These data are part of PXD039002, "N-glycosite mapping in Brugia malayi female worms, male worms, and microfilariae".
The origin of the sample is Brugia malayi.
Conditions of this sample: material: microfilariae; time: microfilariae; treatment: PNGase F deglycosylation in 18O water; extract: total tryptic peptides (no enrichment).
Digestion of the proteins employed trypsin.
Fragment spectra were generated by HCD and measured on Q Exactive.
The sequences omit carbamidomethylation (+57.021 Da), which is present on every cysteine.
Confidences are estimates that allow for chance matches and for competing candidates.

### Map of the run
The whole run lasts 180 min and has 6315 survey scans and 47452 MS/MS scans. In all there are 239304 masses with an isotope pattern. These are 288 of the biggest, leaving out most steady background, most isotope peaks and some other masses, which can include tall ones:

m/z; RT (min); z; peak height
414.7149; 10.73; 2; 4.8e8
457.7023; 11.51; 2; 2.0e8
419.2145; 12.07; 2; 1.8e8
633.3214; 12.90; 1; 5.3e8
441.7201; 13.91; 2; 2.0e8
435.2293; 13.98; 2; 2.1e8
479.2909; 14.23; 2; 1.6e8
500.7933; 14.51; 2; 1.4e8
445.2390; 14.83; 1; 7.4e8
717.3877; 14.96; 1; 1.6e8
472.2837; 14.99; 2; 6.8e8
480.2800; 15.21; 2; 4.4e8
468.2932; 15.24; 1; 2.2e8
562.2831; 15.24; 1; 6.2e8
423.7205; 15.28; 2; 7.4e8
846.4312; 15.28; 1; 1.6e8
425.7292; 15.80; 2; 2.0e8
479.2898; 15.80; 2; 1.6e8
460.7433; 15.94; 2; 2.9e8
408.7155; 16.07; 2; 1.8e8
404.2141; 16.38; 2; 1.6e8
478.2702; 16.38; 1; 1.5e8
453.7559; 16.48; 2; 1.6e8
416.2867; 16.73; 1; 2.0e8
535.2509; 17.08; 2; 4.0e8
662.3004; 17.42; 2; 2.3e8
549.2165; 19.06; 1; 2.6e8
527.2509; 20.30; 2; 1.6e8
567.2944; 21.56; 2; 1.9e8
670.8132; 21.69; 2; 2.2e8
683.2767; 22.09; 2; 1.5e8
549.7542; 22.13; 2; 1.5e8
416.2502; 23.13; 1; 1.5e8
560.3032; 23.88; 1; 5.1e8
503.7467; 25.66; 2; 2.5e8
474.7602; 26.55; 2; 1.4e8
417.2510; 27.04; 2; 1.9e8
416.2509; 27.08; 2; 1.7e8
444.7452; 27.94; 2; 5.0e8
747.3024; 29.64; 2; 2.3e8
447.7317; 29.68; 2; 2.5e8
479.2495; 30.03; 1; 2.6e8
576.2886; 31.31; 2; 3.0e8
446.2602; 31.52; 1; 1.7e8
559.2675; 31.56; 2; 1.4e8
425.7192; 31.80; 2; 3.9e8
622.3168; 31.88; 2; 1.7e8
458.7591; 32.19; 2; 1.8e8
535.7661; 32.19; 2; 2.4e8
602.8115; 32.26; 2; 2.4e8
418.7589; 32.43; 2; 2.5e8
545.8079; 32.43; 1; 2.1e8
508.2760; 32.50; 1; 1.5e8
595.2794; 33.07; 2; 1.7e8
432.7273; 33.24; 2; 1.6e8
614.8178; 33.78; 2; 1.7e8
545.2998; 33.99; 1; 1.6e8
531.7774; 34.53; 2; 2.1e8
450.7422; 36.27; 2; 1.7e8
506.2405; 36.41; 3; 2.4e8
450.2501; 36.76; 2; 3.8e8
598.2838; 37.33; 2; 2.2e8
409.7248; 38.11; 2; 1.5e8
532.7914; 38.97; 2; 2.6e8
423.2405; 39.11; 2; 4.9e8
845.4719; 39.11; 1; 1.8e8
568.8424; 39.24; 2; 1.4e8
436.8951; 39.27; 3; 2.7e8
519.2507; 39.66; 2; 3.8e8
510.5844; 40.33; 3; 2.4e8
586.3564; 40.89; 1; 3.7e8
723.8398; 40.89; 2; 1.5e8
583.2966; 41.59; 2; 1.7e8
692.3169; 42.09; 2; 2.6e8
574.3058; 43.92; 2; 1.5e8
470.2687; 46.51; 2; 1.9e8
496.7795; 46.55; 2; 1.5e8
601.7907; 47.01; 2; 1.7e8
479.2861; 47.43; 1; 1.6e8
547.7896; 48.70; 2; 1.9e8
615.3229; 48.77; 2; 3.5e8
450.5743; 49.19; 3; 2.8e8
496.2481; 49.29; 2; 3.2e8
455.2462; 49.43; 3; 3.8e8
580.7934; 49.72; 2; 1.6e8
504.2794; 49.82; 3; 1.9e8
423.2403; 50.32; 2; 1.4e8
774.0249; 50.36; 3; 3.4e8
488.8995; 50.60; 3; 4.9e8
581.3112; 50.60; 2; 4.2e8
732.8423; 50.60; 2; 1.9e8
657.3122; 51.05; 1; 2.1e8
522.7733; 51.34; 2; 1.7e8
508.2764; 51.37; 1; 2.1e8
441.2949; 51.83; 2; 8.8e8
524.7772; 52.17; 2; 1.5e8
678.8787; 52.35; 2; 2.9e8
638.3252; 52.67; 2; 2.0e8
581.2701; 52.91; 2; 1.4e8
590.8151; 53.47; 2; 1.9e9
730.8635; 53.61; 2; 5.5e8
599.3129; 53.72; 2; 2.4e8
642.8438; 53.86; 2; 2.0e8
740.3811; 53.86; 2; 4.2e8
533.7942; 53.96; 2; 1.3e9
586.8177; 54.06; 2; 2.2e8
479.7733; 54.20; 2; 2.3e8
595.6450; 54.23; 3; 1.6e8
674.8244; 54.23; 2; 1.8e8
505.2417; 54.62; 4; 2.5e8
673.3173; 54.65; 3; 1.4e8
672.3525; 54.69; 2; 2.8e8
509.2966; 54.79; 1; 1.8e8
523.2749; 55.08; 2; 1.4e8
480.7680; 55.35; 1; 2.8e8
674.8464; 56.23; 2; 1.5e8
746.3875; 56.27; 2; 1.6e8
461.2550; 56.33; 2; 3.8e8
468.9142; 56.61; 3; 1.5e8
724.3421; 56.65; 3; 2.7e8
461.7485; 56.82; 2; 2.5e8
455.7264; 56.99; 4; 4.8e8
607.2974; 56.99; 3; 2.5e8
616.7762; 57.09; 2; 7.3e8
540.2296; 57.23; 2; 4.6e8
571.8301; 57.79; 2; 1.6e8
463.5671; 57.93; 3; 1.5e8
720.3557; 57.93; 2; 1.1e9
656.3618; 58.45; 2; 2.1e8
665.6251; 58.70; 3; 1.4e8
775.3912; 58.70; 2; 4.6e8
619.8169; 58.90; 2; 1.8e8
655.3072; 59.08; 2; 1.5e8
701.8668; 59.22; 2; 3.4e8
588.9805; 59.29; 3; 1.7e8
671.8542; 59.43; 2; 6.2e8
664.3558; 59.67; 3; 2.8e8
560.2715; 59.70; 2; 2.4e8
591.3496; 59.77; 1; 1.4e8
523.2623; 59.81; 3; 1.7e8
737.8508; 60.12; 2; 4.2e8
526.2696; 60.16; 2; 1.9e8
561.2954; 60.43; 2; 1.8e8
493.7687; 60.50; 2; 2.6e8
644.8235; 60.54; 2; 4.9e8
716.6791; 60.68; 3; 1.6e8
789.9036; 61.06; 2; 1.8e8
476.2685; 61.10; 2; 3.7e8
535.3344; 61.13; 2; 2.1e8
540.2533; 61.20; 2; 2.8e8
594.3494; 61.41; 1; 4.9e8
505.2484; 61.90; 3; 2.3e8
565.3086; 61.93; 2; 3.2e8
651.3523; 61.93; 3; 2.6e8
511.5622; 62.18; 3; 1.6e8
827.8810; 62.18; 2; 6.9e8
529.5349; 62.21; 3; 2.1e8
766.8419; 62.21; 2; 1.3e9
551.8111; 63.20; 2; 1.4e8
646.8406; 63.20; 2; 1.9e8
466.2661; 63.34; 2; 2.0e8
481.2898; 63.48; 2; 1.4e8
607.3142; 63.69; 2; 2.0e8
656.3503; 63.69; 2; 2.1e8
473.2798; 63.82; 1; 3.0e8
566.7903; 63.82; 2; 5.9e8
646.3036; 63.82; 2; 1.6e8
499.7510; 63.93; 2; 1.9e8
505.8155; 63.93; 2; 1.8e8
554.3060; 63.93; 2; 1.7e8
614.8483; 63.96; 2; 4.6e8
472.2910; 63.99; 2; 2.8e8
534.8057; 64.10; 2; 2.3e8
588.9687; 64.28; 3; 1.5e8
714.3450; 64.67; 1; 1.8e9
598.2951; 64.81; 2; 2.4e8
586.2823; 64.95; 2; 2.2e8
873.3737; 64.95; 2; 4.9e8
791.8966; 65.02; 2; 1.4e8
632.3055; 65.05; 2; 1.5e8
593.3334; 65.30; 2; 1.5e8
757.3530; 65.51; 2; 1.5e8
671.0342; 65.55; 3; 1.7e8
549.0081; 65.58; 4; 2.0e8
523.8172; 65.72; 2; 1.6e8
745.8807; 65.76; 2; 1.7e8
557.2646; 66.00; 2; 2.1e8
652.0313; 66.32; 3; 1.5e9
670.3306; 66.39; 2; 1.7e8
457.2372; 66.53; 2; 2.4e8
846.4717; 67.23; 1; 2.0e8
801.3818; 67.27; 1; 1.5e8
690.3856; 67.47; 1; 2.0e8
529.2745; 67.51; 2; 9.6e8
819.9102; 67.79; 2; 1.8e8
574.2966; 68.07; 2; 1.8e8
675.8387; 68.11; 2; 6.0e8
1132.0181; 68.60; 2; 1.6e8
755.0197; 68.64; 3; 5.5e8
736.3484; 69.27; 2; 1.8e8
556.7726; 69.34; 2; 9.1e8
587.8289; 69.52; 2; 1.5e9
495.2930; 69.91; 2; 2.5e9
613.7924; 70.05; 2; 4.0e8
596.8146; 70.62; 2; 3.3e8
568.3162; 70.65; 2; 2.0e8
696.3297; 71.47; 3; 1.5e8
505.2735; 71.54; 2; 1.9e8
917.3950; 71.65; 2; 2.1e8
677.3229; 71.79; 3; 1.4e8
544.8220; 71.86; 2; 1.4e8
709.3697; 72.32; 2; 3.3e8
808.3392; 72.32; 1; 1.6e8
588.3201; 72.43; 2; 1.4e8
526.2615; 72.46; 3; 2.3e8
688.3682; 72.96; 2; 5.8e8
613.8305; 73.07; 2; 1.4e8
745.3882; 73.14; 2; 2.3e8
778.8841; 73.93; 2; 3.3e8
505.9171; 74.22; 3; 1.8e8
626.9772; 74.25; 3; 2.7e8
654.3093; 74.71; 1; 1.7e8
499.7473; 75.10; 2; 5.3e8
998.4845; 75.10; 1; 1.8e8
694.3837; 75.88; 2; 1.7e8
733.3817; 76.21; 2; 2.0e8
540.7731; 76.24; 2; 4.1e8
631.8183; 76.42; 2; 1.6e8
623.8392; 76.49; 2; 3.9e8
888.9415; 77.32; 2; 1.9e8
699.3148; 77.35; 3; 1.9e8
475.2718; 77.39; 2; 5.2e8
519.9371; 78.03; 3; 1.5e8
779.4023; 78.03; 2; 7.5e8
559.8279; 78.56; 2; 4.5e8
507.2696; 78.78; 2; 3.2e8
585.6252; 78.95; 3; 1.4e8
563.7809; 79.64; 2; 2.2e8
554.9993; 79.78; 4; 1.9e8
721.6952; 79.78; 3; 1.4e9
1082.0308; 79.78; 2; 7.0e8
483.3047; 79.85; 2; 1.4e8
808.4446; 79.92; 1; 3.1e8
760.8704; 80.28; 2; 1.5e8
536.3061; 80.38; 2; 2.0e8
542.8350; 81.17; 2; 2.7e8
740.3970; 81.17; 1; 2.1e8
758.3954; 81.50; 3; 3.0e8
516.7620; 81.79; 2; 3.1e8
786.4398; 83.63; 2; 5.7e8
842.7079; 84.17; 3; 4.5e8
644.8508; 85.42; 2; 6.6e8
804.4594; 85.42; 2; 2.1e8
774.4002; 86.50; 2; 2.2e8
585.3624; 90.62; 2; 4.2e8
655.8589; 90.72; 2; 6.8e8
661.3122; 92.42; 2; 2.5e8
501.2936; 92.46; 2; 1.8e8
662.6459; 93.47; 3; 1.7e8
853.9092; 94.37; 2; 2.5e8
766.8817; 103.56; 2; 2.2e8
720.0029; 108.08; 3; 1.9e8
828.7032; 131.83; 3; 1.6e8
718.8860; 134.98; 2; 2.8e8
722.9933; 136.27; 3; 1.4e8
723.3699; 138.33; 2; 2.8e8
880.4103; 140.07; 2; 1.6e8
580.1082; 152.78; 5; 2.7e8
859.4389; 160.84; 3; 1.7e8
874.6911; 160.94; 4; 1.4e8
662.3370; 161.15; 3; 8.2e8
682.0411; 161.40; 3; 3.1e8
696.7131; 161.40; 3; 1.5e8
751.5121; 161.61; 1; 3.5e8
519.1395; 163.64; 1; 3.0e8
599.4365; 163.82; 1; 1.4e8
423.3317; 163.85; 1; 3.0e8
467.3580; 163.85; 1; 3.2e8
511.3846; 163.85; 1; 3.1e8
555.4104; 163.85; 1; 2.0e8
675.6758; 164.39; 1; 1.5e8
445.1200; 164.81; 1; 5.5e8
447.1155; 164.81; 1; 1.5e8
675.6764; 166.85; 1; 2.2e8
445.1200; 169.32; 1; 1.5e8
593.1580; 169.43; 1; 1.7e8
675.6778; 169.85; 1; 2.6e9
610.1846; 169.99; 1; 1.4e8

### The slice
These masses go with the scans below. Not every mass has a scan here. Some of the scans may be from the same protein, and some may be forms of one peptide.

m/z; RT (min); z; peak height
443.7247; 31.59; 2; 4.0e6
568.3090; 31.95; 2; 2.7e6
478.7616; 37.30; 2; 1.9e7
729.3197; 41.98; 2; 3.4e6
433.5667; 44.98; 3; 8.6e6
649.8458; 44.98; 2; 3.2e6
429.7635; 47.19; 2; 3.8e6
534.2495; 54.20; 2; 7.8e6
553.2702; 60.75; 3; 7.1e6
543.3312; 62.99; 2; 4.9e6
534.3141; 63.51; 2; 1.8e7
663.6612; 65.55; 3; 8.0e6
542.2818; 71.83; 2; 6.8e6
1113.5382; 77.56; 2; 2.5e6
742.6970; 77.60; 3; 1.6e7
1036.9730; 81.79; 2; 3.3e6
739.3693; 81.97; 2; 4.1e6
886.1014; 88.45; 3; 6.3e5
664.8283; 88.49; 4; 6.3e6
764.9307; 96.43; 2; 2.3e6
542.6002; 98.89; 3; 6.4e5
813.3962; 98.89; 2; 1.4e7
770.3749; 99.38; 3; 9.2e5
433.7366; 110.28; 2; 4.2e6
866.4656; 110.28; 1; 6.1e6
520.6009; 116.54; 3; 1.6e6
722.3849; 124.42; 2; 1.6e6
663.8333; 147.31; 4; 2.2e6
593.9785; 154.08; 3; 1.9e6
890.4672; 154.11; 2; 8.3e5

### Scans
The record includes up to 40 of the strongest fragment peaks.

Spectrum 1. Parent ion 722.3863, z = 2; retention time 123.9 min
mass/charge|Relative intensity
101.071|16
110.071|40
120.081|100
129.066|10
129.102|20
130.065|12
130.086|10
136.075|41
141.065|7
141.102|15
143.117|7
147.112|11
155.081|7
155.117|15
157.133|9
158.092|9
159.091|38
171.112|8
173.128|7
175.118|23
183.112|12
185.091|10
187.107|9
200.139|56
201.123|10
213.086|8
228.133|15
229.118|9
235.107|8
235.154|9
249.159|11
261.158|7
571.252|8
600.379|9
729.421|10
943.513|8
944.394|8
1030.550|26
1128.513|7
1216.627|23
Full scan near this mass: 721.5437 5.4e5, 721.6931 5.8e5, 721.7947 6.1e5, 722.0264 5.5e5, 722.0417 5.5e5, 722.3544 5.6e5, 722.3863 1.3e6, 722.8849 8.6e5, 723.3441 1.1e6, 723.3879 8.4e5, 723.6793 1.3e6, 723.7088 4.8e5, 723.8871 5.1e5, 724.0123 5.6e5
Putative peptide: NIWSDVEAIQLR
ID confidence: 0.99
Source protein: Bm2419 (Bm9475, A0A4E9EZ45)
Matched peaks: 175.118 = y1 +R | 600.379 = y5 | 729.421 = y6 +E | 943.513 = y8 +DV | 1030.550 = y9 +S | 1216.627 = y10 +W | 228.133 = b2 +NI | 158.092 = y1-NH3 | 200.139 = a2 | 101.071 = imm(Q) | 159.091 = imm(W)

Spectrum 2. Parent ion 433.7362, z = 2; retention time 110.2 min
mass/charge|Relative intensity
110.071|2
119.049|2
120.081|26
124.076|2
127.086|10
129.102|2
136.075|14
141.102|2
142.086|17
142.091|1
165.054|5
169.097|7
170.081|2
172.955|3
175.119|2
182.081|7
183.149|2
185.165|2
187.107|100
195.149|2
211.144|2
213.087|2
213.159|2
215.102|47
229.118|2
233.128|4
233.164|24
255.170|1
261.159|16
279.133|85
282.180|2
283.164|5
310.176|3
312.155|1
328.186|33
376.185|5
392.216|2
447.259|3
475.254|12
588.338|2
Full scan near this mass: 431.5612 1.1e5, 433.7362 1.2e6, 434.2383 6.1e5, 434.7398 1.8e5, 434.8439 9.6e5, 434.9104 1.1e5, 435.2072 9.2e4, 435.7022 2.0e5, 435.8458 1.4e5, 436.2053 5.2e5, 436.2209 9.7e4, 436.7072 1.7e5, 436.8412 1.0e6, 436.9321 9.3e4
Putative peptide: DVIFIPY
ID confidence: 0.95
Source protein: Bm2419 (Bm9475, A0A4E9EZ45)
Matched peaks: 182.081 = y1 +Y | 279.133 = y2 +P | 392.216 = y3 +I | 215.102 = b2 +DV | 328.186 = b3 +I | 475.254 = b4 +F | 588.338 = b5 +I | 310.176 = b3-H2O | 187.107 = a2 | 447.259 = a4 | 183.149 = internal-IP-CO | 185.165 = internal-VI-CO | 211.144 = internal-IP | 213.159 = internal-VI | 233.164 = internal-IF-CO | 261.159 = internal-IF | 120.081 = imm(F) | 136.075 = imm(Y)

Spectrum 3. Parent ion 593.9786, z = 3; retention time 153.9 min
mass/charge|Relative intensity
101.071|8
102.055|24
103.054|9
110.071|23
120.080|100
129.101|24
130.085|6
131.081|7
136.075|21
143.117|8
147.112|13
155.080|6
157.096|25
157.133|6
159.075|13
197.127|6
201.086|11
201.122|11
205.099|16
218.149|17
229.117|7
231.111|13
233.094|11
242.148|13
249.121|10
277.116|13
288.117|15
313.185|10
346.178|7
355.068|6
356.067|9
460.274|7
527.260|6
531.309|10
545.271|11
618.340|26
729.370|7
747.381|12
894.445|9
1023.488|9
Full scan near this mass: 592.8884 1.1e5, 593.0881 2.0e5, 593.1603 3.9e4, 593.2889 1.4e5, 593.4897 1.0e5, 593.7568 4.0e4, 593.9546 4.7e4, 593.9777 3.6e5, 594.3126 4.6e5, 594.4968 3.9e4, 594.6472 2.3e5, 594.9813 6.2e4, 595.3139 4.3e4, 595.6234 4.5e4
Putative peptide: TMLQALVEFESAEIAK
ID confidence: 0.99
Source protein: Bm2739 (bma-hrpl-1, A0A0I9N3M8)
Matched peaks: 147.112 = y1 +K | 218.149 = y2 +A | 460.274 = y4 +EI | 531.309 = y5 +A | 618.340 = y6 +S | 747.381 = y7 +E | 894.445 = y8 +F | 1023.488 = y9 +E | 233.094 = b2 +TM | 346.178 = b3 +L | 545.271 = b5 +QA | 129.101 = y1-H2O | 130.085 = y1-NH3 | 201.122 = y2-NH3 | 729.370 = y7-H2O | 527.260 = b5-H2O | 205.099 = a2 | 131.081 = internal-SA-CO | 159.075 = internal-SA | 201.086 = internal-AE | 229.117 = internal-VE | 242.148 = internal-LQ | 249.121 = internal-EF-CO | 277.116 = internal-EF | 288.117 = internal-ESA | 313.185 = internal-LQA | 101.071 = imm(Q) | 102.055 = imm(E) | 120.080 = imm(F)

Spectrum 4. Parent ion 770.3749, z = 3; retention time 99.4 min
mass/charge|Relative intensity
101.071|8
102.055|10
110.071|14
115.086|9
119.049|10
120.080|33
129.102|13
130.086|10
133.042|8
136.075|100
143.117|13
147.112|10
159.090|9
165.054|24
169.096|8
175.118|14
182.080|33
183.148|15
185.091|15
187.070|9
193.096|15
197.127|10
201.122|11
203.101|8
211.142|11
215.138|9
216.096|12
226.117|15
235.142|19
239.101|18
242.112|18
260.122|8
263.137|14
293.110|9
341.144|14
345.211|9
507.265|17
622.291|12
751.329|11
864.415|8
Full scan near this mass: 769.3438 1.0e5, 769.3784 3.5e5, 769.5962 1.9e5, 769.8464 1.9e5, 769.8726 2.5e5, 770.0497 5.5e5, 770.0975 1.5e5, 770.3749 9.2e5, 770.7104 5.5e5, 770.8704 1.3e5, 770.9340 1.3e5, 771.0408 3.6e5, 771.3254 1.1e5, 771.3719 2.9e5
Putative peptide: VYVGGLPQDATSQELEDAFNR
ID confidence: 0.90
Source protein: RRM domain-containing protein (Bm11223, A0A4E9FS83)
Matched peaks: 175.118 = y1 +R | 507.265 = y4 +AFN | 622.291 = y5 +D | 751.329 = y6 +E | 864.415 = y7 +L | 263.137 = b2 +VY | 235.142 = a2 | 242.112 = internal-ATS-H2O | 260.122 = internal-ATS | 341.144 = internal-PQD | 101.071 = imm(Q) | 102.055 = imm(E) | 120.080 = imm(F) | 136.075 = imm(Y)

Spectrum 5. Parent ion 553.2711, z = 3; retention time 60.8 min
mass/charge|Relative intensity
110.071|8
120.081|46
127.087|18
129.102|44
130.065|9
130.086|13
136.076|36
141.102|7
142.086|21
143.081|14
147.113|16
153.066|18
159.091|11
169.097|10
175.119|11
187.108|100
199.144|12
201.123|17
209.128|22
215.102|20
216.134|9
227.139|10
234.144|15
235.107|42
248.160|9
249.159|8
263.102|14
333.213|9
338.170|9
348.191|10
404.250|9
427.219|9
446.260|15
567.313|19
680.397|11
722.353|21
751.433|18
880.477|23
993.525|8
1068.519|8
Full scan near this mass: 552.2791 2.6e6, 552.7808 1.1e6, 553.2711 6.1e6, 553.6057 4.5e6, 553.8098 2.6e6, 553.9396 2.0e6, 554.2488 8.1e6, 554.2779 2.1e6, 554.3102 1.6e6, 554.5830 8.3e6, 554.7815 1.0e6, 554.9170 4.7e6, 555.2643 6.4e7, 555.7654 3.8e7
Putative peptide: DVDFIDESKYPTTK
ID confidence: 0.90
Source protein: Inosine-5'-monophosphate dehydrogenase (Bm5924, A0A1I9FZY8)
Matched peaks: 147.113 = y1 +K | 248.160 = y2 +T | 446.260 = y4 +PT | 1068.519 = y9 | 722.353 = y12++ +DFI | 215.102 = b2 +DV | 129.102 = y1-H2O | 130.086 = y1-NH3 | 187.108 = a2 | 120.081 = imm(F) | 136.076 = imm(Y)

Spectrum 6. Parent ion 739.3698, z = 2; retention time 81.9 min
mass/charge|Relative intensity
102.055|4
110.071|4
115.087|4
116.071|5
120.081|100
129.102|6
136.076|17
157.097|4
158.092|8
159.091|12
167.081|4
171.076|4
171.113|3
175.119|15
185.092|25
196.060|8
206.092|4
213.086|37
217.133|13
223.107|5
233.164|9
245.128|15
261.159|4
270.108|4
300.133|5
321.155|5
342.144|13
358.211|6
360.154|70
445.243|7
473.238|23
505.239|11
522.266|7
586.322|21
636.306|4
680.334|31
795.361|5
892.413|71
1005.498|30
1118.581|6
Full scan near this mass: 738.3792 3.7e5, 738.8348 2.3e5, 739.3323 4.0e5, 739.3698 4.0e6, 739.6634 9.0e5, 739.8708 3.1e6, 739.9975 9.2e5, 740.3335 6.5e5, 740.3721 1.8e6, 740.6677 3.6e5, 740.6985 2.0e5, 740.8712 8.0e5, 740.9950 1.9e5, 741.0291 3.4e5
Putative peptide: DPFILPDGTPSYR
ID confidence: 0.99
Source protein: Bm2739 (bma-hrpl-1, A0A0I9N3M8)
Matched peaks: 175.119 = y1 +R | 522.266 = y4 +PSY | 680.334 = y6 +GT | 795.361 = y7 +D | 892.413 = y8 +P | 1005.498 = y9 +L | 1118.581 = y10 +I | 213.086 = b2 +DP | 360.154 = b3 +F | 473.238 = b4 +I | 586.322 = b5 +L | 158.092 = y1-NH3 | 321.155 = y2-NH3 | 505.239 = y4-NH3 | 342.144 = b3-H2O | 185.092 = a2 | 445.243 = a4 | 217.133 = internal-PF-CO | 233.164 = internal-FI-CO | 245.128 = internal-PF | 261.159 = internal-FI | 270.108 = internal-PDG | 358.211 = internal-PFI | 120.081 = imm(F) | 136.076 = imm(Y)

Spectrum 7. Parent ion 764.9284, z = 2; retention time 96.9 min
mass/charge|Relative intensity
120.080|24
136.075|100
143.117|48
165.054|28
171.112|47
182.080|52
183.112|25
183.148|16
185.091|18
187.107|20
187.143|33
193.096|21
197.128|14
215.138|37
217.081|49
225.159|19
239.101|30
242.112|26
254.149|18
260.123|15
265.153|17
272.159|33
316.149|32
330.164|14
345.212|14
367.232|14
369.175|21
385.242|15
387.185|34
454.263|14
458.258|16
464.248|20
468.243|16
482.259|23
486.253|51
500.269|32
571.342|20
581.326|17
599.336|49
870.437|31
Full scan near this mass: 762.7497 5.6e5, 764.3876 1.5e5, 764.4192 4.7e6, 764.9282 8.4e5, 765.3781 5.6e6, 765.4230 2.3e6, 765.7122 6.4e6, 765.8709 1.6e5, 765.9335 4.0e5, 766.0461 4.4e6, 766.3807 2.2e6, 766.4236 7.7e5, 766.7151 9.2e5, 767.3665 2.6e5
Putative peptide: TIFIAIGPDIAQNR
ID confidence: 0.60
Source protein: Bm2419 (Bm9475, A0A4E9EZ45), if the peptide is right
Matched peaks: 870.437 = y8 | 215.138 = b2 +TI | 197.128 = b2-H2O | 187.143 = a2 | 120.080 = imm(F)

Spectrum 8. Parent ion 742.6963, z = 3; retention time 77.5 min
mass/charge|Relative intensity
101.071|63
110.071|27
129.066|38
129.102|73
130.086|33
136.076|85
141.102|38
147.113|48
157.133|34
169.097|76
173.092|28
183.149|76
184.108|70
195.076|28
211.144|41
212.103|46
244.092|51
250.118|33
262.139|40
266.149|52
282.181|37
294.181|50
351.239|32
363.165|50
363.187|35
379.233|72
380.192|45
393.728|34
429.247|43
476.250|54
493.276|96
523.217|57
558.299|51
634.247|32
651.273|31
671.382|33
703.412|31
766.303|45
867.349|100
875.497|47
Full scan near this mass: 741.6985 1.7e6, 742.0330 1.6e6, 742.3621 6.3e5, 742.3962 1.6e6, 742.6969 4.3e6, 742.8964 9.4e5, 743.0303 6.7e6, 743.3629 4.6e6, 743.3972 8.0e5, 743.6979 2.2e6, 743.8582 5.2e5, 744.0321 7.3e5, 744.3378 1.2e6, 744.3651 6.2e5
Putative peptide: NPPALPITALDQQTDQCTDK
ID confidence: 0.99
Source protein: Bm2419 (Bm9475, A0A4E9EZ45)
Matched peaks: 147.113 = y1 +K | 262.139 = y2 +D | 363.187 = y3 +T | 523.217 = y4 +C | 651.273 = y5 +Q | 766.303 = y6 +D | 867.349 = y7 +T | 212.103 = b2 +NP | 380.192 = b4 +PA | 493.276 = b5 +L | 703.412 = b7 +PI | 875.497 = b9 +TA | 129.102 = y1-H2O | 130.086 = y1-NH3 | 173.092 = y3-H2O++ | 634.247 = y5-NH3 | 195.076 = b2-NH3 | 363.165 = b4-NH3 | 476.250 = b5-NH3 | 184.108 = a2 | 141.102 = internal-PA-CO | 169.097 = internal-PA | 183.149 = internal-LP-CO | 211.144 = internal-LP | 244.092 = internal-DQ | 266.149 = internal-PPA | 282.181 = internal-PAL | 379.233 = internal-PPAL | 101.071 = imm(Q)

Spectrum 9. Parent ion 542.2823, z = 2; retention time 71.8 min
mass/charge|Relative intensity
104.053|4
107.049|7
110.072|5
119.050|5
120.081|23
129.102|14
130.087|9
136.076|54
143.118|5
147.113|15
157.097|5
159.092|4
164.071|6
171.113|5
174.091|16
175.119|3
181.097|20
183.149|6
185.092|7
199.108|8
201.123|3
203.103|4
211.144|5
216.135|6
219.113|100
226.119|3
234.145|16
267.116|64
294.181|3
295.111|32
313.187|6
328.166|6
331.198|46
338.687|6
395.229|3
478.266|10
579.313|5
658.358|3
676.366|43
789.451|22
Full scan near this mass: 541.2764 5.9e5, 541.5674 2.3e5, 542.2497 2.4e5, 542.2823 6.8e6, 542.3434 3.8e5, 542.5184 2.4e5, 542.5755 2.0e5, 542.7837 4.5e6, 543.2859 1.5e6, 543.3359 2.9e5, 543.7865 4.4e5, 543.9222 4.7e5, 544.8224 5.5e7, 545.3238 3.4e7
Putative peptide: YMLPTFPSK
ID confidence: 0.99
Source protein: Bm2419 (Bm9475, A0A4E9EZ45)
Matched peaks: 147.113 = y1 +K | 234.145 = y2 +S | 331.198 = y3 +P | 478.266 = y4 +F | 579.313 = y5 +T | 676.366 = y6 +P | 338.687 = y6++ | 789.451 = y7 +L | 395.229 = y7++ | 295.111 = b2 +YM | 129.102 = y1-H2O | 130.087 = y1-NH3 | 216.135 = y2-H2O | 313.187 = y3-H2O | 658.358 = y6-H2O | 267.116 = a2 | 157.097 = internal-PS-CO | 171.113 = internal-PT-CO | 181.097 = internal-PT-H2O | 183.149 = internal-LP-CO | 185.092 = internal-PS | 199.108 = internal-PT | 211.144 = internal-LP | 104.053 = imm(M) | 120.081 = imm(F) | 136.076 = imm(Y)

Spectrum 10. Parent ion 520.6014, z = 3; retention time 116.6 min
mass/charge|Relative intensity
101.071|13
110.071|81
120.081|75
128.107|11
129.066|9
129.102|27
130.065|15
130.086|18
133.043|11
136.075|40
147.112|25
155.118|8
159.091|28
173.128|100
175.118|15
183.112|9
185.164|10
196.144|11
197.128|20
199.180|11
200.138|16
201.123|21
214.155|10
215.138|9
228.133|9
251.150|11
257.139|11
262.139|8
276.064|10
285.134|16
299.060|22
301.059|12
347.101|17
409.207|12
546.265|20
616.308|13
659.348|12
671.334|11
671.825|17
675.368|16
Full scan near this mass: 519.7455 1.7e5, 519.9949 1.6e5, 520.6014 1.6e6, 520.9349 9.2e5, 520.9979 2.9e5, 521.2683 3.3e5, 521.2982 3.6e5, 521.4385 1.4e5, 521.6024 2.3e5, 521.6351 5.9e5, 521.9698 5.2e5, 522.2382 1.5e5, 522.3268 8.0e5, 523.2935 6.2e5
Putative peptide: SIQLCDAIIHFDK
ID confidence: 0.98
Source protein: Bm2419 (Bm9475, A0A4E9EZ45)
Matched peaks: 147.112 = y1 +K | 262.139 = y2 +D | 409.207 = y3 +F | 546.265 = y4 +H | 659.348 = y5 +I | 616.308 = y10++ | 201.123 = b2 +SI | 129.102 = y1-H2O | 130.086 = y1-NH3 | 671.334 = y11-H2O++ | 671.825 = y11-NH3++ | 183.112 = b2-H2O | 173.128 = a2 | 251.150 = internal-IH | 257.139 = internal-HF-CO | 276.064 = internal-CD | 285.134 = internal-HF | 347.101 = internal-CDA | 101.071 = imm(Q) | 110.071 = imm(H) | 120.081 = imm(F) | 133.043 = imm(C(cam))

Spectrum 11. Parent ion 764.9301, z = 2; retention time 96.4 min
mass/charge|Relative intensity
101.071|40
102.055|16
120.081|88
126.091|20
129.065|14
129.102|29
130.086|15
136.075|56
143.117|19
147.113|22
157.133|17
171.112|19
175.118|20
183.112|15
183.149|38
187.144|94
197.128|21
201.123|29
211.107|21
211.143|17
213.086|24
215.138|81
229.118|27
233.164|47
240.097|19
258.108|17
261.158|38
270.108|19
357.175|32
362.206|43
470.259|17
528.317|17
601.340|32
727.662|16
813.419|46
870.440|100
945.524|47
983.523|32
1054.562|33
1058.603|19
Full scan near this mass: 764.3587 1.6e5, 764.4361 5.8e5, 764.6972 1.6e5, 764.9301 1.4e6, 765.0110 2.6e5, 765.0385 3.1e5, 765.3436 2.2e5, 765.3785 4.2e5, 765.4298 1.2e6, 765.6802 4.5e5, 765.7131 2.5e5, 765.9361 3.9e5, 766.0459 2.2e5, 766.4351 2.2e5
Putative peptide: TIFIAIGPDIAQNR
ID confidence: 0.99
Source protein: Bm2419 (Bm9475, A0A4E9EZ45)
Matched peaks: 175.118 = y1 +R | 601.340 = y5 | 813.419 = y7 +PD | 870.440 = y8 +G | 983.523 = y9 +I | 1054.562 = y10 +A | 215.138 = b2 +TI | 362.206 = b3 +F | 197.128 = b2-H2O | 528.317 = b5-H2O | 187.144 = a2 | 143.117 = internal-IG-CO | 171.112 = internal-IG | 201.123 = internal-DI-CO | 213.086 = internal-PD | 229.118 = internal-DI | 233.164 = internal-IF-CO | 261.158 = internal-IF | 270.108 = internal-GPD | 101.071 = imm(Q) | 120.081 = imm(F)

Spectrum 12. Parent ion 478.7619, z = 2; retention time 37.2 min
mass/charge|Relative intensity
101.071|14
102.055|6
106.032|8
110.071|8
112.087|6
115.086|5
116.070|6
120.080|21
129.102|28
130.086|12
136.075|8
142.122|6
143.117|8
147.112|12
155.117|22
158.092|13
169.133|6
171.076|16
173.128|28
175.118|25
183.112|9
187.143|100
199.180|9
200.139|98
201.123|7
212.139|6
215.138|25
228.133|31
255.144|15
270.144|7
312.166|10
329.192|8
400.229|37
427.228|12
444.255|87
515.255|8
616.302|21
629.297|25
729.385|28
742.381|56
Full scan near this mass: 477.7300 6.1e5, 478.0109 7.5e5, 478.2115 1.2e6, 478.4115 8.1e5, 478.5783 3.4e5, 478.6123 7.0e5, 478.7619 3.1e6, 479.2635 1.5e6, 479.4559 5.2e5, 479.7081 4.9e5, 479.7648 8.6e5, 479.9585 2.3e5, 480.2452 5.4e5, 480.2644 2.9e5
Putative peptide: TLLNDAGPR
ID confidence: 0.99
Source protein: Bm2739 (bma-hrpl-1, A0A0I9N3M8)
Matched peaks: 175.118 = y1 +R | 329.192 = y3 +GP | 400.229 = y4 +A | 515.255 = y5 +D | 629.297 = y6 +N | 742.381 = y7 +L | 215.138 = b2 +TL | 158.092 = y1-NH3 | 255.144 = y2-NH3 | 312.166 = y3-NH3 | 187.143 = a2 | 112.087 = imm(R-NH3)

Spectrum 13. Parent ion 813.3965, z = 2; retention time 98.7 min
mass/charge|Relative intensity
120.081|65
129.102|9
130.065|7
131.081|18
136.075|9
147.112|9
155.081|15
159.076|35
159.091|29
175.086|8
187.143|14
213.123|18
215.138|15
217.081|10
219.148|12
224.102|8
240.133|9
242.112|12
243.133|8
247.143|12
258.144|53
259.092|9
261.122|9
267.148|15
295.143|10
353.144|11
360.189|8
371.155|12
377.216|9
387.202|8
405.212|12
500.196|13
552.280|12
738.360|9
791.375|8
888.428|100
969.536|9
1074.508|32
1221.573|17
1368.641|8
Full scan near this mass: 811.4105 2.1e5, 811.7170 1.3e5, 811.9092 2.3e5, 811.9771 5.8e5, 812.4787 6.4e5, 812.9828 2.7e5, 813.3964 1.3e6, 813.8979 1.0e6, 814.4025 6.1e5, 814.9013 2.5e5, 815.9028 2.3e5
Putative peptide: SAVFFWPGSEELEK
ID confidence: 0.99
Source protein: Bm2419 (Bm9475, A0A4E9EZ45)
Matched peaks: 147.112 = y1 +K | 791.375 = y7 | 888.428 = y8 +P | 1074.508 = y9 +W | 1221.573 = y10 +F | 1368.641 = y11 +F | 159.076 = b2 +SA | 258.144 = b3 +V | 405.212 = b4 +F | 552.280 = b5 +F | 738.360 = b6 +W | 129.102 = y1-H2O | 240.133 = b3-H2O | 387.202 = b4-H2O | 131.081 = a2 | 377.216 = a4 | 155.081 = internal-PG | 215.138 = internal-EL-CO | 217.081 = internal-SE | 219.148 = internal-VF-CO | 224.102 = internal-PGS-H2O | 242.112 = internal-PGS | 243.133 = internal-EL | 247.143 = internal-VF | 259.092 = internal-EE | 267.148 = internal-FF-CO | 295.143 = internal-FF | 371.155 = internal-PGSE | 500.196 = internal-PGSEE | 120.081 = imm(F) | 159.091 = imm(W)

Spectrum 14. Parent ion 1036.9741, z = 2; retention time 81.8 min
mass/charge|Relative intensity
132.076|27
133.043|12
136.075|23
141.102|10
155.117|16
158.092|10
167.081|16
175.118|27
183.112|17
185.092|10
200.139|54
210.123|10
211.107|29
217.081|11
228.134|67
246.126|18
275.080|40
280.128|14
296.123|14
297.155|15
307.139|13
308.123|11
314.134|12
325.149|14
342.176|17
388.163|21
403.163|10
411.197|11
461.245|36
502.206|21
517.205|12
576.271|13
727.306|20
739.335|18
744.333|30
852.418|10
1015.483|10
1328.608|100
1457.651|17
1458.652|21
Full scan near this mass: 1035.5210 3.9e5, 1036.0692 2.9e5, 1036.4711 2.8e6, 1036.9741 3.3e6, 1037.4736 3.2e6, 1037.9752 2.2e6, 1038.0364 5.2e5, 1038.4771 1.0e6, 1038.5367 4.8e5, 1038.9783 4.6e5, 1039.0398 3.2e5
Putative peptide: NLNCLEPSEYLYDNTAR at M+1
ID confidence: 0.99
Source protein: Bm2419 (Bm9475, A0A4E9EZ45)
Matched peaks: 175.118 = y1 +R | 461.245 = y4 +NTA | 576.271 = y5 +D | 739.335 = y6 +Y | 852.418 = y7 +L | 1015.483 = y8 +Y | 1328.608 = y11 +PSE | 1457.651 = y12 +E | 228.134 = b2 +NL | 342.176 = b3 +N | 502.206 = b4 +C | 744.333 = b6 +LE | 158.092 = y1-NH3 | 210.123 = b2-H2O | 211.107 = b2-NH3 | 325.149 = b3-NH3 | 727.306 = b6-NH3 | 200.139 = a2 | 167.081 = internal-PS-H2O | 185.092 = internal-PS | 217.081 = internal-SE | 275.080 = internal-NC | 296.123 = internal-EPS-H2O | 314.134 = internal-EPS | 388.163 = internal-LNC | 403.163 = internal-CLE | 517.205 = internal-NCLE | 133.043 = imm(C(cam)) | 136.075 = imm(Y) | 1458.652 = y12 isotope

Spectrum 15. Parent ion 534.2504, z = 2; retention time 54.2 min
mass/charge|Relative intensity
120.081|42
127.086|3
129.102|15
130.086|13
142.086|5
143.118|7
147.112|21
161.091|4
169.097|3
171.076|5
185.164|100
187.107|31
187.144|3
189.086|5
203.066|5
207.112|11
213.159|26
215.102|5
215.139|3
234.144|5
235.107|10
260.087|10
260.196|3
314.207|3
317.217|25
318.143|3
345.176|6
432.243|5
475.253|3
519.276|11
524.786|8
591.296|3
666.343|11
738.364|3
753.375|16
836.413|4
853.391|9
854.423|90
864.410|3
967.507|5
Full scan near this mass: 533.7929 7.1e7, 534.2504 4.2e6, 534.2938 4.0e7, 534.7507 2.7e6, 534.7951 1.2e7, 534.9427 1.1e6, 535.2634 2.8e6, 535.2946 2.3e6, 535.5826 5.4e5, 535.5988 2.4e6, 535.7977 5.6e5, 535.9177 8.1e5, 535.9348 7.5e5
Putative peptide: DVDFIDESK
ID confidence: 0.99
Source protein: Inosine-5'-monophosphate dehydrogenase (Bm5924, A0A1I9FZY8)
Matched peaks: 147.112 = y1 +K | 234.144 = y2 +S | 591.296 = y5 +IDE | 738.364 = y6 +F | 853.391 = y7 +D | 215.102 = b2 +DV | 129.102 = y1-H2O | 130.086 = y1-NH3 | 345.176 = y3-H2O | 187.107 = a2 | 475.253 = internal-VDFI | 120.081 = imm(F)

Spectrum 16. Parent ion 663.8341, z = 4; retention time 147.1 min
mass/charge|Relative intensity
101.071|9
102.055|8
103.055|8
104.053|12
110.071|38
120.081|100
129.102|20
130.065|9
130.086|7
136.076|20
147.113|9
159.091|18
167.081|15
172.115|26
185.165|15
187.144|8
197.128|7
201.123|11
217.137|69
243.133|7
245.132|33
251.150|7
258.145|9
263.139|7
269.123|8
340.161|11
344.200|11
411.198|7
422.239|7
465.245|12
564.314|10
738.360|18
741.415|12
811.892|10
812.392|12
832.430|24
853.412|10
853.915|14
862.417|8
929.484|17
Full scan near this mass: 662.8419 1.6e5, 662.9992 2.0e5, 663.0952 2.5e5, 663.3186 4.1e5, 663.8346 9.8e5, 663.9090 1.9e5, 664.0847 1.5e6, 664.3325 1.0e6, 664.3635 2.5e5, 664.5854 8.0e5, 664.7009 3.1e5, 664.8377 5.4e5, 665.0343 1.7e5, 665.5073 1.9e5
Putative peptide: no confident match

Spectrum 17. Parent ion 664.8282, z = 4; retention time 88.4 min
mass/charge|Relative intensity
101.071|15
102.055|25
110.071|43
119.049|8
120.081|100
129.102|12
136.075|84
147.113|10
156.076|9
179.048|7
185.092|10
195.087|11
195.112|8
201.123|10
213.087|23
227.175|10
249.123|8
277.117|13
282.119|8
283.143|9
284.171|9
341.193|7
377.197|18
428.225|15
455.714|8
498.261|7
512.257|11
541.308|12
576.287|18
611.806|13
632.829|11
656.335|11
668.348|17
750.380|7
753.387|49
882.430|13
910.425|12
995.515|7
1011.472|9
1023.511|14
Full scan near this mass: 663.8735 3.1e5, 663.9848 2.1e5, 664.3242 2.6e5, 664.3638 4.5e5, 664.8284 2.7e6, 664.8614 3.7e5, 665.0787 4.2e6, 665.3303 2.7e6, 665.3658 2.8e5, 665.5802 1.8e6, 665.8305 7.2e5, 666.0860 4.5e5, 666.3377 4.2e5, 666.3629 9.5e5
Putative peptide: LPDDERPSLIQAYFEEPDISGHK
ID confidence: 0.99
Source protein: Bm2419 (Bm9475, A0A4E9EZ45)
Matched peaks: 147.113 = y1 +K | 284.171 = y2 +H | 341.193 = y3 +G | 428.225 = y4 +S | 541.308 = y5 +I | 656.335 = y6 +D | 753.387 = y7 +P | 377.197 = y7++ | 882.430 = y8 +E | 1011.472 = y9 +E | 910.425 = b8 | 455.714 = b8++ | 1023.511 = b9 +L | 512.257 = b9++ | 632.829 = b11++ +IQ | 668.348 = b12++ +A | 129.102 = y1-H2O | 995.515 = a9 | 185.092 = internal-PS | 195.087 = internal-GH | 201.123 = internal-SL | 213.087 = internal-PD | 227.175 = internal-LI | 249.123 = internal-FE-CO | 277.117 = internal-FE | 282.119 = internal-SGH | 101.071 = imm(Q) | 102.055 = imm(E) | 110.071 = imm(H) | 120.081 = imm(F) | 136.075 = imm(Y)

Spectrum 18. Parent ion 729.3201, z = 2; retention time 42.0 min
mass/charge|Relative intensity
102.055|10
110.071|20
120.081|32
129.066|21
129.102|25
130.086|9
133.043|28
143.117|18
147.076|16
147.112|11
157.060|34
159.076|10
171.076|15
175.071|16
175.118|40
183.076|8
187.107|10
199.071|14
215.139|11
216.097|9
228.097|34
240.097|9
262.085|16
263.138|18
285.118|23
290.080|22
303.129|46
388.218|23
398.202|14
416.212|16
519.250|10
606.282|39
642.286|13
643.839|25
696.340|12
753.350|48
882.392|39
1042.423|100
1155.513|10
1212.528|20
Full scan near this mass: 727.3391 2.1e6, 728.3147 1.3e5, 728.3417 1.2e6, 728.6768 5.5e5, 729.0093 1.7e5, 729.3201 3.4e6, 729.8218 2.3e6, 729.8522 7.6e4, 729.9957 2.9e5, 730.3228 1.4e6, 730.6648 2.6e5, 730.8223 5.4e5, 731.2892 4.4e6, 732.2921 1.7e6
Putative peptide: SSAGICEFSNTER
ID confidence: 0.99
Source protein: Bm2739 (bma-hrpl-1, A0A0I9N3M8)
Matched peaks: 175.118 = y1 +R | 519.250 = y4 +NTE | 606.282 = y5 +S | 753.350 = y6 +F | 882.392 = y7 +E | 1042.423 = y8 +C | 1155.513 = y9 +I | 1212.528 = y10 +G | 642.286 = y11++ +A | 175.071 = b2 +SS | 303.129 = b4 +AG | 416.212 = b5 +I | 157.060 = b2-H2O | 228.097 = b3-H2O | 285.118 = b4-H2O | 398.202 = b5-H2O | 147.076 = a2 | 388.218 = a5 | 129.066 = internal-AG | 159.076 = internal-SA | 216.097 = internal-NT | 262.085 = internal-CE-CO | 290.080 = internal-CE | 102.055 = imm(E) | 120.081 = imm(F) | 133.043 = imm(C(cam))

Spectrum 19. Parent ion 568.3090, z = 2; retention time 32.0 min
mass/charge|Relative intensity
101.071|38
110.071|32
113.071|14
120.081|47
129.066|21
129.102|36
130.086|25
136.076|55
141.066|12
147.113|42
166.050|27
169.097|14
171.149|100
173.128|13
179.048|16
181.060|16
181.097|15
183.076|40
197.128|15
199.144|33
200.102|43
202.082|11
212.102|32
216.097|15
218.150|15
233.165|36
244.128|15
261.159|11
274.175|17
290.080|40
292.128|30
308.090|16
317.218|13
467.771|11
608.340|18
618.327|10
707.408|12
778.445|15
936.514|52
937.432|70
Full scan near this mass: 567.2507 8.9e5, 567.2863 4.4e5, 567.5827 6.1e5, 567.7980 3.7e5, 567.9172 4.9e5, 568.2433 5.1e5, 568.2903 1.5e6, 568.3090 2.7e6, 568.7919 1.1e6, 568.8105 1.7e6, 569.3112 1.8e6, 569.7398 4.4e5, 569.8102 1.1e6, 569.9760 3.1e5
Putative peptide: AQGTAVYQVAK
ID confidence: 0.99
Source protein: Inosine-5'-monophosphate dehydrogenase (Bm5924, A0A1I9FZY8)
Matched peaks: 147.113 = y1 +K | 218.150 = y2 +A | 317.218 = y3 +V | 608.340 = y5 +YQ | 707.408 = y6 +V | 778.445 = y7 +A | 936.514 = y9 +GT | 200.102 = b2 +AQ | 129.102 = y1-H2O | 130.086 = y1-NH3 | 183.076 = b2-NH3 | 101.071 = imm(Q) | 136.076 = imm(Y)

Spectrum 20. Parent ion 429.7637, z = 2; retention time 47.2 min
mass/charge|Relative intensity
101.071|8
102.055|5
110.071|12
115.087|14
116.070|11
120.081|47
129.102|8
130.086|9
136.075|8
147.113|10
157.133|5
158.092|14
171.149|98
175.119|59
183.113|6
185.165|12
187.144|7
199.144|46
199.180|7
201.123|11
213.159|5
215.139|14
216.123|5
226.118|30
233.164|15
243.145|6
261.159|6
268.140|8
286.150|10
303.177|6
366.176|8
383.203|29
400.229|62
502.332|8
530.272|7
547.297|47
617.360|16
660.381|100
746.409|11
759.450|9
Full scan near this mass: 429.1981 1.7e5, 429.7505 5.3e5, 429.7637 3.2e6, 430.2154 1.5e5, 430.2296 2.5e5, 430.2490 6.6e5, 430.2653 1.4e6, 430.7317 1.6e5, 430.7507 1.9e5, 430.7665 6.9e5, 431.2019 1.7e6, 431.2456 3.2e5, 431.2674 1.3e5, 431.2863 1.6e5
Putative peptide: VVIFPQR
ID confidence: 0.99
Source protein: Bm2739 (bma-hrpl-1, A0A0I9N3M8)
Matched peaks: 175.119 = y1 +R | 303.177 = y2 +Q | 400.229 = y3 +P | 547.297 = y4 +F | 660.381 = y5 +I | 759.450 = y6 +V | 199.144 = b2 +VV | 158.092 = y1-NH3 | 286.150 = y2-NH3 | 383.203 = y3-NH3 | 530.272 = y4-NH3 | 171.149 = a2 | 185.165 = internal-VI-CO | 213.159 = internal-VI | 226.118 = internal-PQ | 233.164 = internal-IF-CO | 261.159 = internal-IF | 101.071 = imm(Q) | 120.081 = imm(F)

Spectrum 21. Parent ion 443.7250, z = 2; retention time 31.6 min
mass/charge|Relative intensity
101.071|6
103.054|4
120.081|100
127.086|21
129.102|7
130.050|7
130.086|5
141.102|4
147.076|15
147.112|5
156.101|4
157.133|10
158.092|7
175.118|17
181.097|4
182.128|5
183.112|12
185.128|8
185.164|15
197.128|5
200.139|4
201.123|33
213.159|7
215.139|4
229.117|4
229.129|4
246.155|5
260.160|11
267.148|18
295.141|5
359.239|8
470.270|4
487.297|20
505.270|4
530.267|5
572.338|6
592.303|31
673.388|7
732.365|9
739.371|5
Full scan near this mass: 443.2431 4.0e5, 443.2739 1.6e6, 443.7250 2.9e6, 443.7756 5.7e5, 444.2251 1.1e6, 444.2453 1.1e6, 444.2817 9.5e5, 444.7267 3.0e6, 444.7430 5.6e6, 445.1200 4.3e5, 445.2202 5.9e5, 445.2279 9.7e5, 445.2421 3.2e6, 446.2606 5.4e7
Putative peptide: FFSGTTAR
ID confidence: 0.99
Source protein: Bm2419 (Bm9475, A0A4E9EZ45)
Matched peaks: 175.118 = y1 +R | 246.155 = y2 +A | 505.270 = y5 +GTT | 592.303 = y6 +S | 739.371 = y7 +F | 295.141 = b2 +FF | 158.092 = y1-NH3 | 229.129 = y2-NH3 | 267.148 = a2 | 120.081 = imm(F)

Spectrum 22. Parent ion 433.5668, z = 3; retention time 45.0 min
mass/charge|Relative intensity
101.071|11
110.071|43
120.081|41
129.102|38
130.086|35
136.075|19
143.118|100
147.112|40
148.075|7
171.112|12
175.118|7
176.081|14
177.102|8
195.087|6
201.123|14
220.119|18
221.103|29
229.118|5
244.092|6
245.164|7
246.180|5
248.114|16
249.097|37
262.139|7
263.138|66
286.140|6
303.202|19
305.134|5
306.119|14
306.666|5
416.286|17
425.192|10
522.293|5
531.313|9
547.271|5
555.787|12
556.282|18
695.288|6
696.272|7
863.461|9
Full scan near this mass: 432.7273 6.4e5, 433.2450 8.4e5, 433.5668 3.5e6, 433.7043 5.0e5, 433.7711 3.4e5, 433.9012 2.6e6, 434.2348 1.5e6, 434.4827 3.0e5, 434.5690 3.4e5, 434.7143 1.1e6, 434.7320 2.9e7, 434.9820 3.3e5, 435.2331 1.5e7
Putative peptide: GIQHGFQDIGVK
ID confidence: 0.99
Source protein: Inosine-5'-monophosphate dehydrogenase (Bm5924, A0A1I9FZY8)
Matched peaks: 147.112 = y1 +K | 246.180 = y2 +V | 303.202 = y3 +G | 416.286 = y4 +I | 531.313 = y5 +D | 863.461 = y8 +GFQ | 171.112 = b2 +GI | 129.102 = y1-H2O | 130.086 = y1-NH3 | 555.787 = y10-H2O++ | 556.282 = y10-NH3++ | 143.118 = a2 | 195.087 = internal-HG | 201.123 = internal-DI-CO | 229.118 = internal-DI | 244.092 = internal-QD | 286.140 = internal-DIG | 101.071 = imm(Q) | 110.071 = imm(H) | 120.081 = imm(F)

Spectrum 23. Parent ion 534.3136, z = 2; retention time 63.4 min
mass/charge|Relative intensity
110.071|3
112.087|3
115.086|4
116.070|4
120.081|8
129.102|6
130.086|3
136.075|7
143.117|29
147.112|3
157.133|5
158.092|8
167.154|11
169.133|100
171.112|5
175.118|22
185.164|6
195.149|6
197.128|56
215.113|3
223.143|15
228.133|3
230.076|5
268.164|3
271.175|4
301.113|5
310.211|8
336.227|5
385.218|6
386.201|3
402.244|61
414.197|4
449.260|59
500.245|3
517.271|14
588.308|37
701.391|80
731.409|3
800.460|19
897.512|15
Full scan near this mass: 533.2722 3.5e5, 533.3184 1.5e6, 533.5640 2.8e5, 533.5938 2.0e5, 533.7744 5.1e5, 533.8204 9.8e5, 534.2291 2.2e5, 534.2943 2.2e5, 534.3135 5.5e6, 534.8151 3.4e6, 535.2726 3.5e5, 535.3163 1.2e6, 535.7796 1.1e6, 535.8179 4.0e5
Putative peptide: GIPVIADGGIR
ID confidence: 0.99
Source protein: Inosine-5'-monophosphate dehydrogenase (Bm5924, A0A1I9FZY8)
Matched peaks: 175.118 = y1 +R | 402.244 = y4 +GGI | 517.271 = y5 +D | 588.308 = y6 +A | 701.391 = y7 +I | 800.460 = y8 +V | 897.512 = y9 +P | 449.260 = y9++ | 171.112 = b2 +GI | 268.164 = b3 +P | 158.092 = y1-NH3 | 271.175 = y2-NH3 | 385.218 = y4-NH3 | 500.245 = y5-NH3 | 143.117 = a2 | 169.133 = internal-PV-CO | 197.128 = internal-PV | 228.133 = internal-GGI | 230.076 = internal-DGG | 301.113 = internal-ADGG | 310.211 = internal-IPV | 112.087 = imm(R-NH3)

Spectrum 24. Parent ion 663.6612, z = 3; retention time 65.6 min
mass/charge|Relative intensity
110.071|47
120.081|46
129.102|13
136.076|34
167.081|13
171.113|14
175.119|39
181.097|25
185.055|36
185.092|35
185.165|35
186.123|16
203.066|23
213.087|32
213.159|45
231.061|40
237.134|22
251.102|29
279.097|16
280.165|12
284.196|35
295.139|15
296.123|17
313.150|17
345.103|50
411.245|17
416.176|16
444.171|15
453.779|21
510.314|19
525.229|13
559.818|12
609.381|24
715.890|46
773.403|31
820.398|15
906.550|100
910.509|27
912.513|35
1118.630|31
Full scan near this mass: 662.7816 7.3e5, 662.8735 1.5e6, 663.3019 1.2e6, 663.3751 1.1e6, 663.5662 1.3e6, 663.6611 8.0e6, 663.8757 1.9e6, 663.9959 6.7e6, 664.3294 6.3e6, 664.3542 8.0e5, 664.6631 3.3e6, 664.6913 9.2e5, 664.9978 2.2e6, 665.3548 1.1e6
Putative peptide: DDNVDPTNPDPSIVVHVR
ID confidence: 0.99
Source protein: Bm2739 (bma-hrpl-1, A0A0I9N3M8)
Matched peaks: 175.119 = y1 +R | 411.245 = y3 +HV | 510.314 = y4 +V | 609.381 = y5 +V | 906.550 = y8 +PSI | 453.779 = y8++ | 1118.630 = y10 +PD | 559.818 = y10++ | 715.890 = y13++ +PTN | 773.403 = y14++ +D | 231.061 = b2 +DD | 345.103 = b3 +N | 444.171 = b4 +V | 203.066 = a2 | 416.176 = a4 | 167.081 = internal-PS-H2O | 185.092 = internal-PS | 185.165 = internal-IV-CO | 213.087 = internal-DP | 213.159 = internal-IV | 237.134 = internal-VH | 295.139 = internal-PTN-H2O | 313.150 = internal-PTN | 525.229 = internal-PTNPD | 110.071 = imm(H)

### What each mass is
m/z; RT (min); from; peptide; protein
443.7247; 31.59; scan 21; FFSGTTAR; Bm2419 (A0A4E9EZ45)
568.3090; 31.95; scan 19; AQGTAVYQVAK; Inosine-5'-monophosphate dehydrogenase (A0A1I9FZY8)
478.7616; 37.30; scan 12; TLLNDAGPR; bma-hrpl-1
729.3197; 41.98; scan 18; SSAGICEFSNTER; bma-hrpl-1
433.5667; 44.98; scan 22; GIQHGFQDIGVK; Inosine-5'-monophosphate dehydrogenase (A0A1I9FZY8)
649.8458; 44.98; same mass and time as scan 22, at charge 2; GIQHGFQDIGVK; Inosine-5'-monophosphate dehydrogenase (A0A1I9FZY8)
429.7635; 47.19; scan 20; VVIFPQR; bma-hrpl-1
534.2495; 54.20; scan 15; DVDFIDESK; Inosine-5'-monophosphate dehydrogenase (A0A1I9FZY8)
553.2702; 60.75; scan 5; DVDFIDESKYPTTK; Inosine-5'-monophosphate dehydrogenase (A0A1I9FZY8)
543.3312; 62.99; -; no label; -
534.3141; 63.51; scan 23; GIPVIADGGIR; Inosine-5'-monophosphate dehydrogenase (A0A1I9FZY8)
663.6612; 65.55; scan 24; DDNVDPTNPDPSIVVHVR; bma-hrpl-1
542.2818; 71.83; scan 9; YMLPTFPSK; Bm2419 (A0A4E9EZ45)
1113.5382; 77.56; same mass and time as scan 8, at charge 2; NPPALPITALDQQTDQCTDK; Bm2419 (A0A4E9EZ45)
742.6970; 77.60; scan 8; NPPALPITALDQQTDQCTDK; Bm2419 (A0A4E9EZ45)
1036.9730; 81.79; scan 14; NLNCLEPSEYLYDNTAR at M+1; Bm2419 (A0A4E9EZ45)
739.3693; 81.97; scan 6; DPFILPDGTPSYR; bma-hrpl-1
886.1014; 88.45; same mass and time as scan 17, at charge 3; LPDDERPSLIQAYFEEPDISGHK; Bm2419 (A0A4E9EZ45)
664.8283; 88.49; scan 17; LPDDERPSLIQAYFEEPDISGHK; Bm2419 (A0A4E9EZ45)
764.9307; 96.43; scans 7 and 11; TIFIAIGPDIAQNR; Bm2419 (A0A4E9EZ45)
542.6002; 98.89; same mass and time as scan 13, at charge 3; SAVFFWPGSEELEK; Bm2419 (A0A4E9EZ45)
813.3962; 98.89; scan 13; SAVFFWPGSEELEK; Bm2419 (A0A4E9EZ45)
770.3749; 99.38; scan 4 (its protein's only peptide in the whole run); VYVGGLPQDATSQELEDAFNR; RRM domain-containing protein (A0A4E9FS83) (rests on one peptide)
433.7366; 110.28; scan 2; DVIFIPY; Bm2419 (A0A4E9EZ45)
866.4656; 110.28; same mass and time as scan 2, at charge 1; DVIFIPY; Bm2419 (A0A4E9EZ45)
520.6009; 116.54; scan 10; SIQLCDAIIHFDK; Bm2419 (A0A4E9EZ45)
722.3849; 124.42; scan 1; NIWSDVEAIQLR; Bm2419 (A0A4E9EZ45)
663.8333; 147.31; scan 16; no label; -
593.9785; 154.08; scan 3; TMLQALVEFESAEIAK; bma-hrpl-1
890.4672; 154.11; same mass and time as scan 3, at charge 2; TMLQALVEFESAEIAK; bma-hrpl-1

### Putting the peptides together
- Scans 1, 2, 8, 9, 10, 11, 13, 14, 17 and 21: 10 peptides of Bm2419 (Bm9475, A0A4E9EZ45). These scans cover residues 126-134, 193-206, 233-255, 323-330, 424-437, 475-494, 536-548, 690-696, 704-720 and 737-748 of its 754 residues. Scan 7 may belong here too.
- Scans 3, 6, 12, 18, 20 and 24: 6 peptides of Bm2739 (bma-hrpl-1, A0A0I9N3M8). These scans cover residues 23-40, 161-176, 231-239, 435-447, 504-510 and 514-526 of its 565 residues.
- Scans 5, 15, 19, 22 and 23: 5 peptides of Inosine-5'-monophosphate dehydrogenase (Bm5924, A0A1I9FZY8). These scans cover residues 159-172, 341-351, 357-367 and 464-475 of its 515 residues.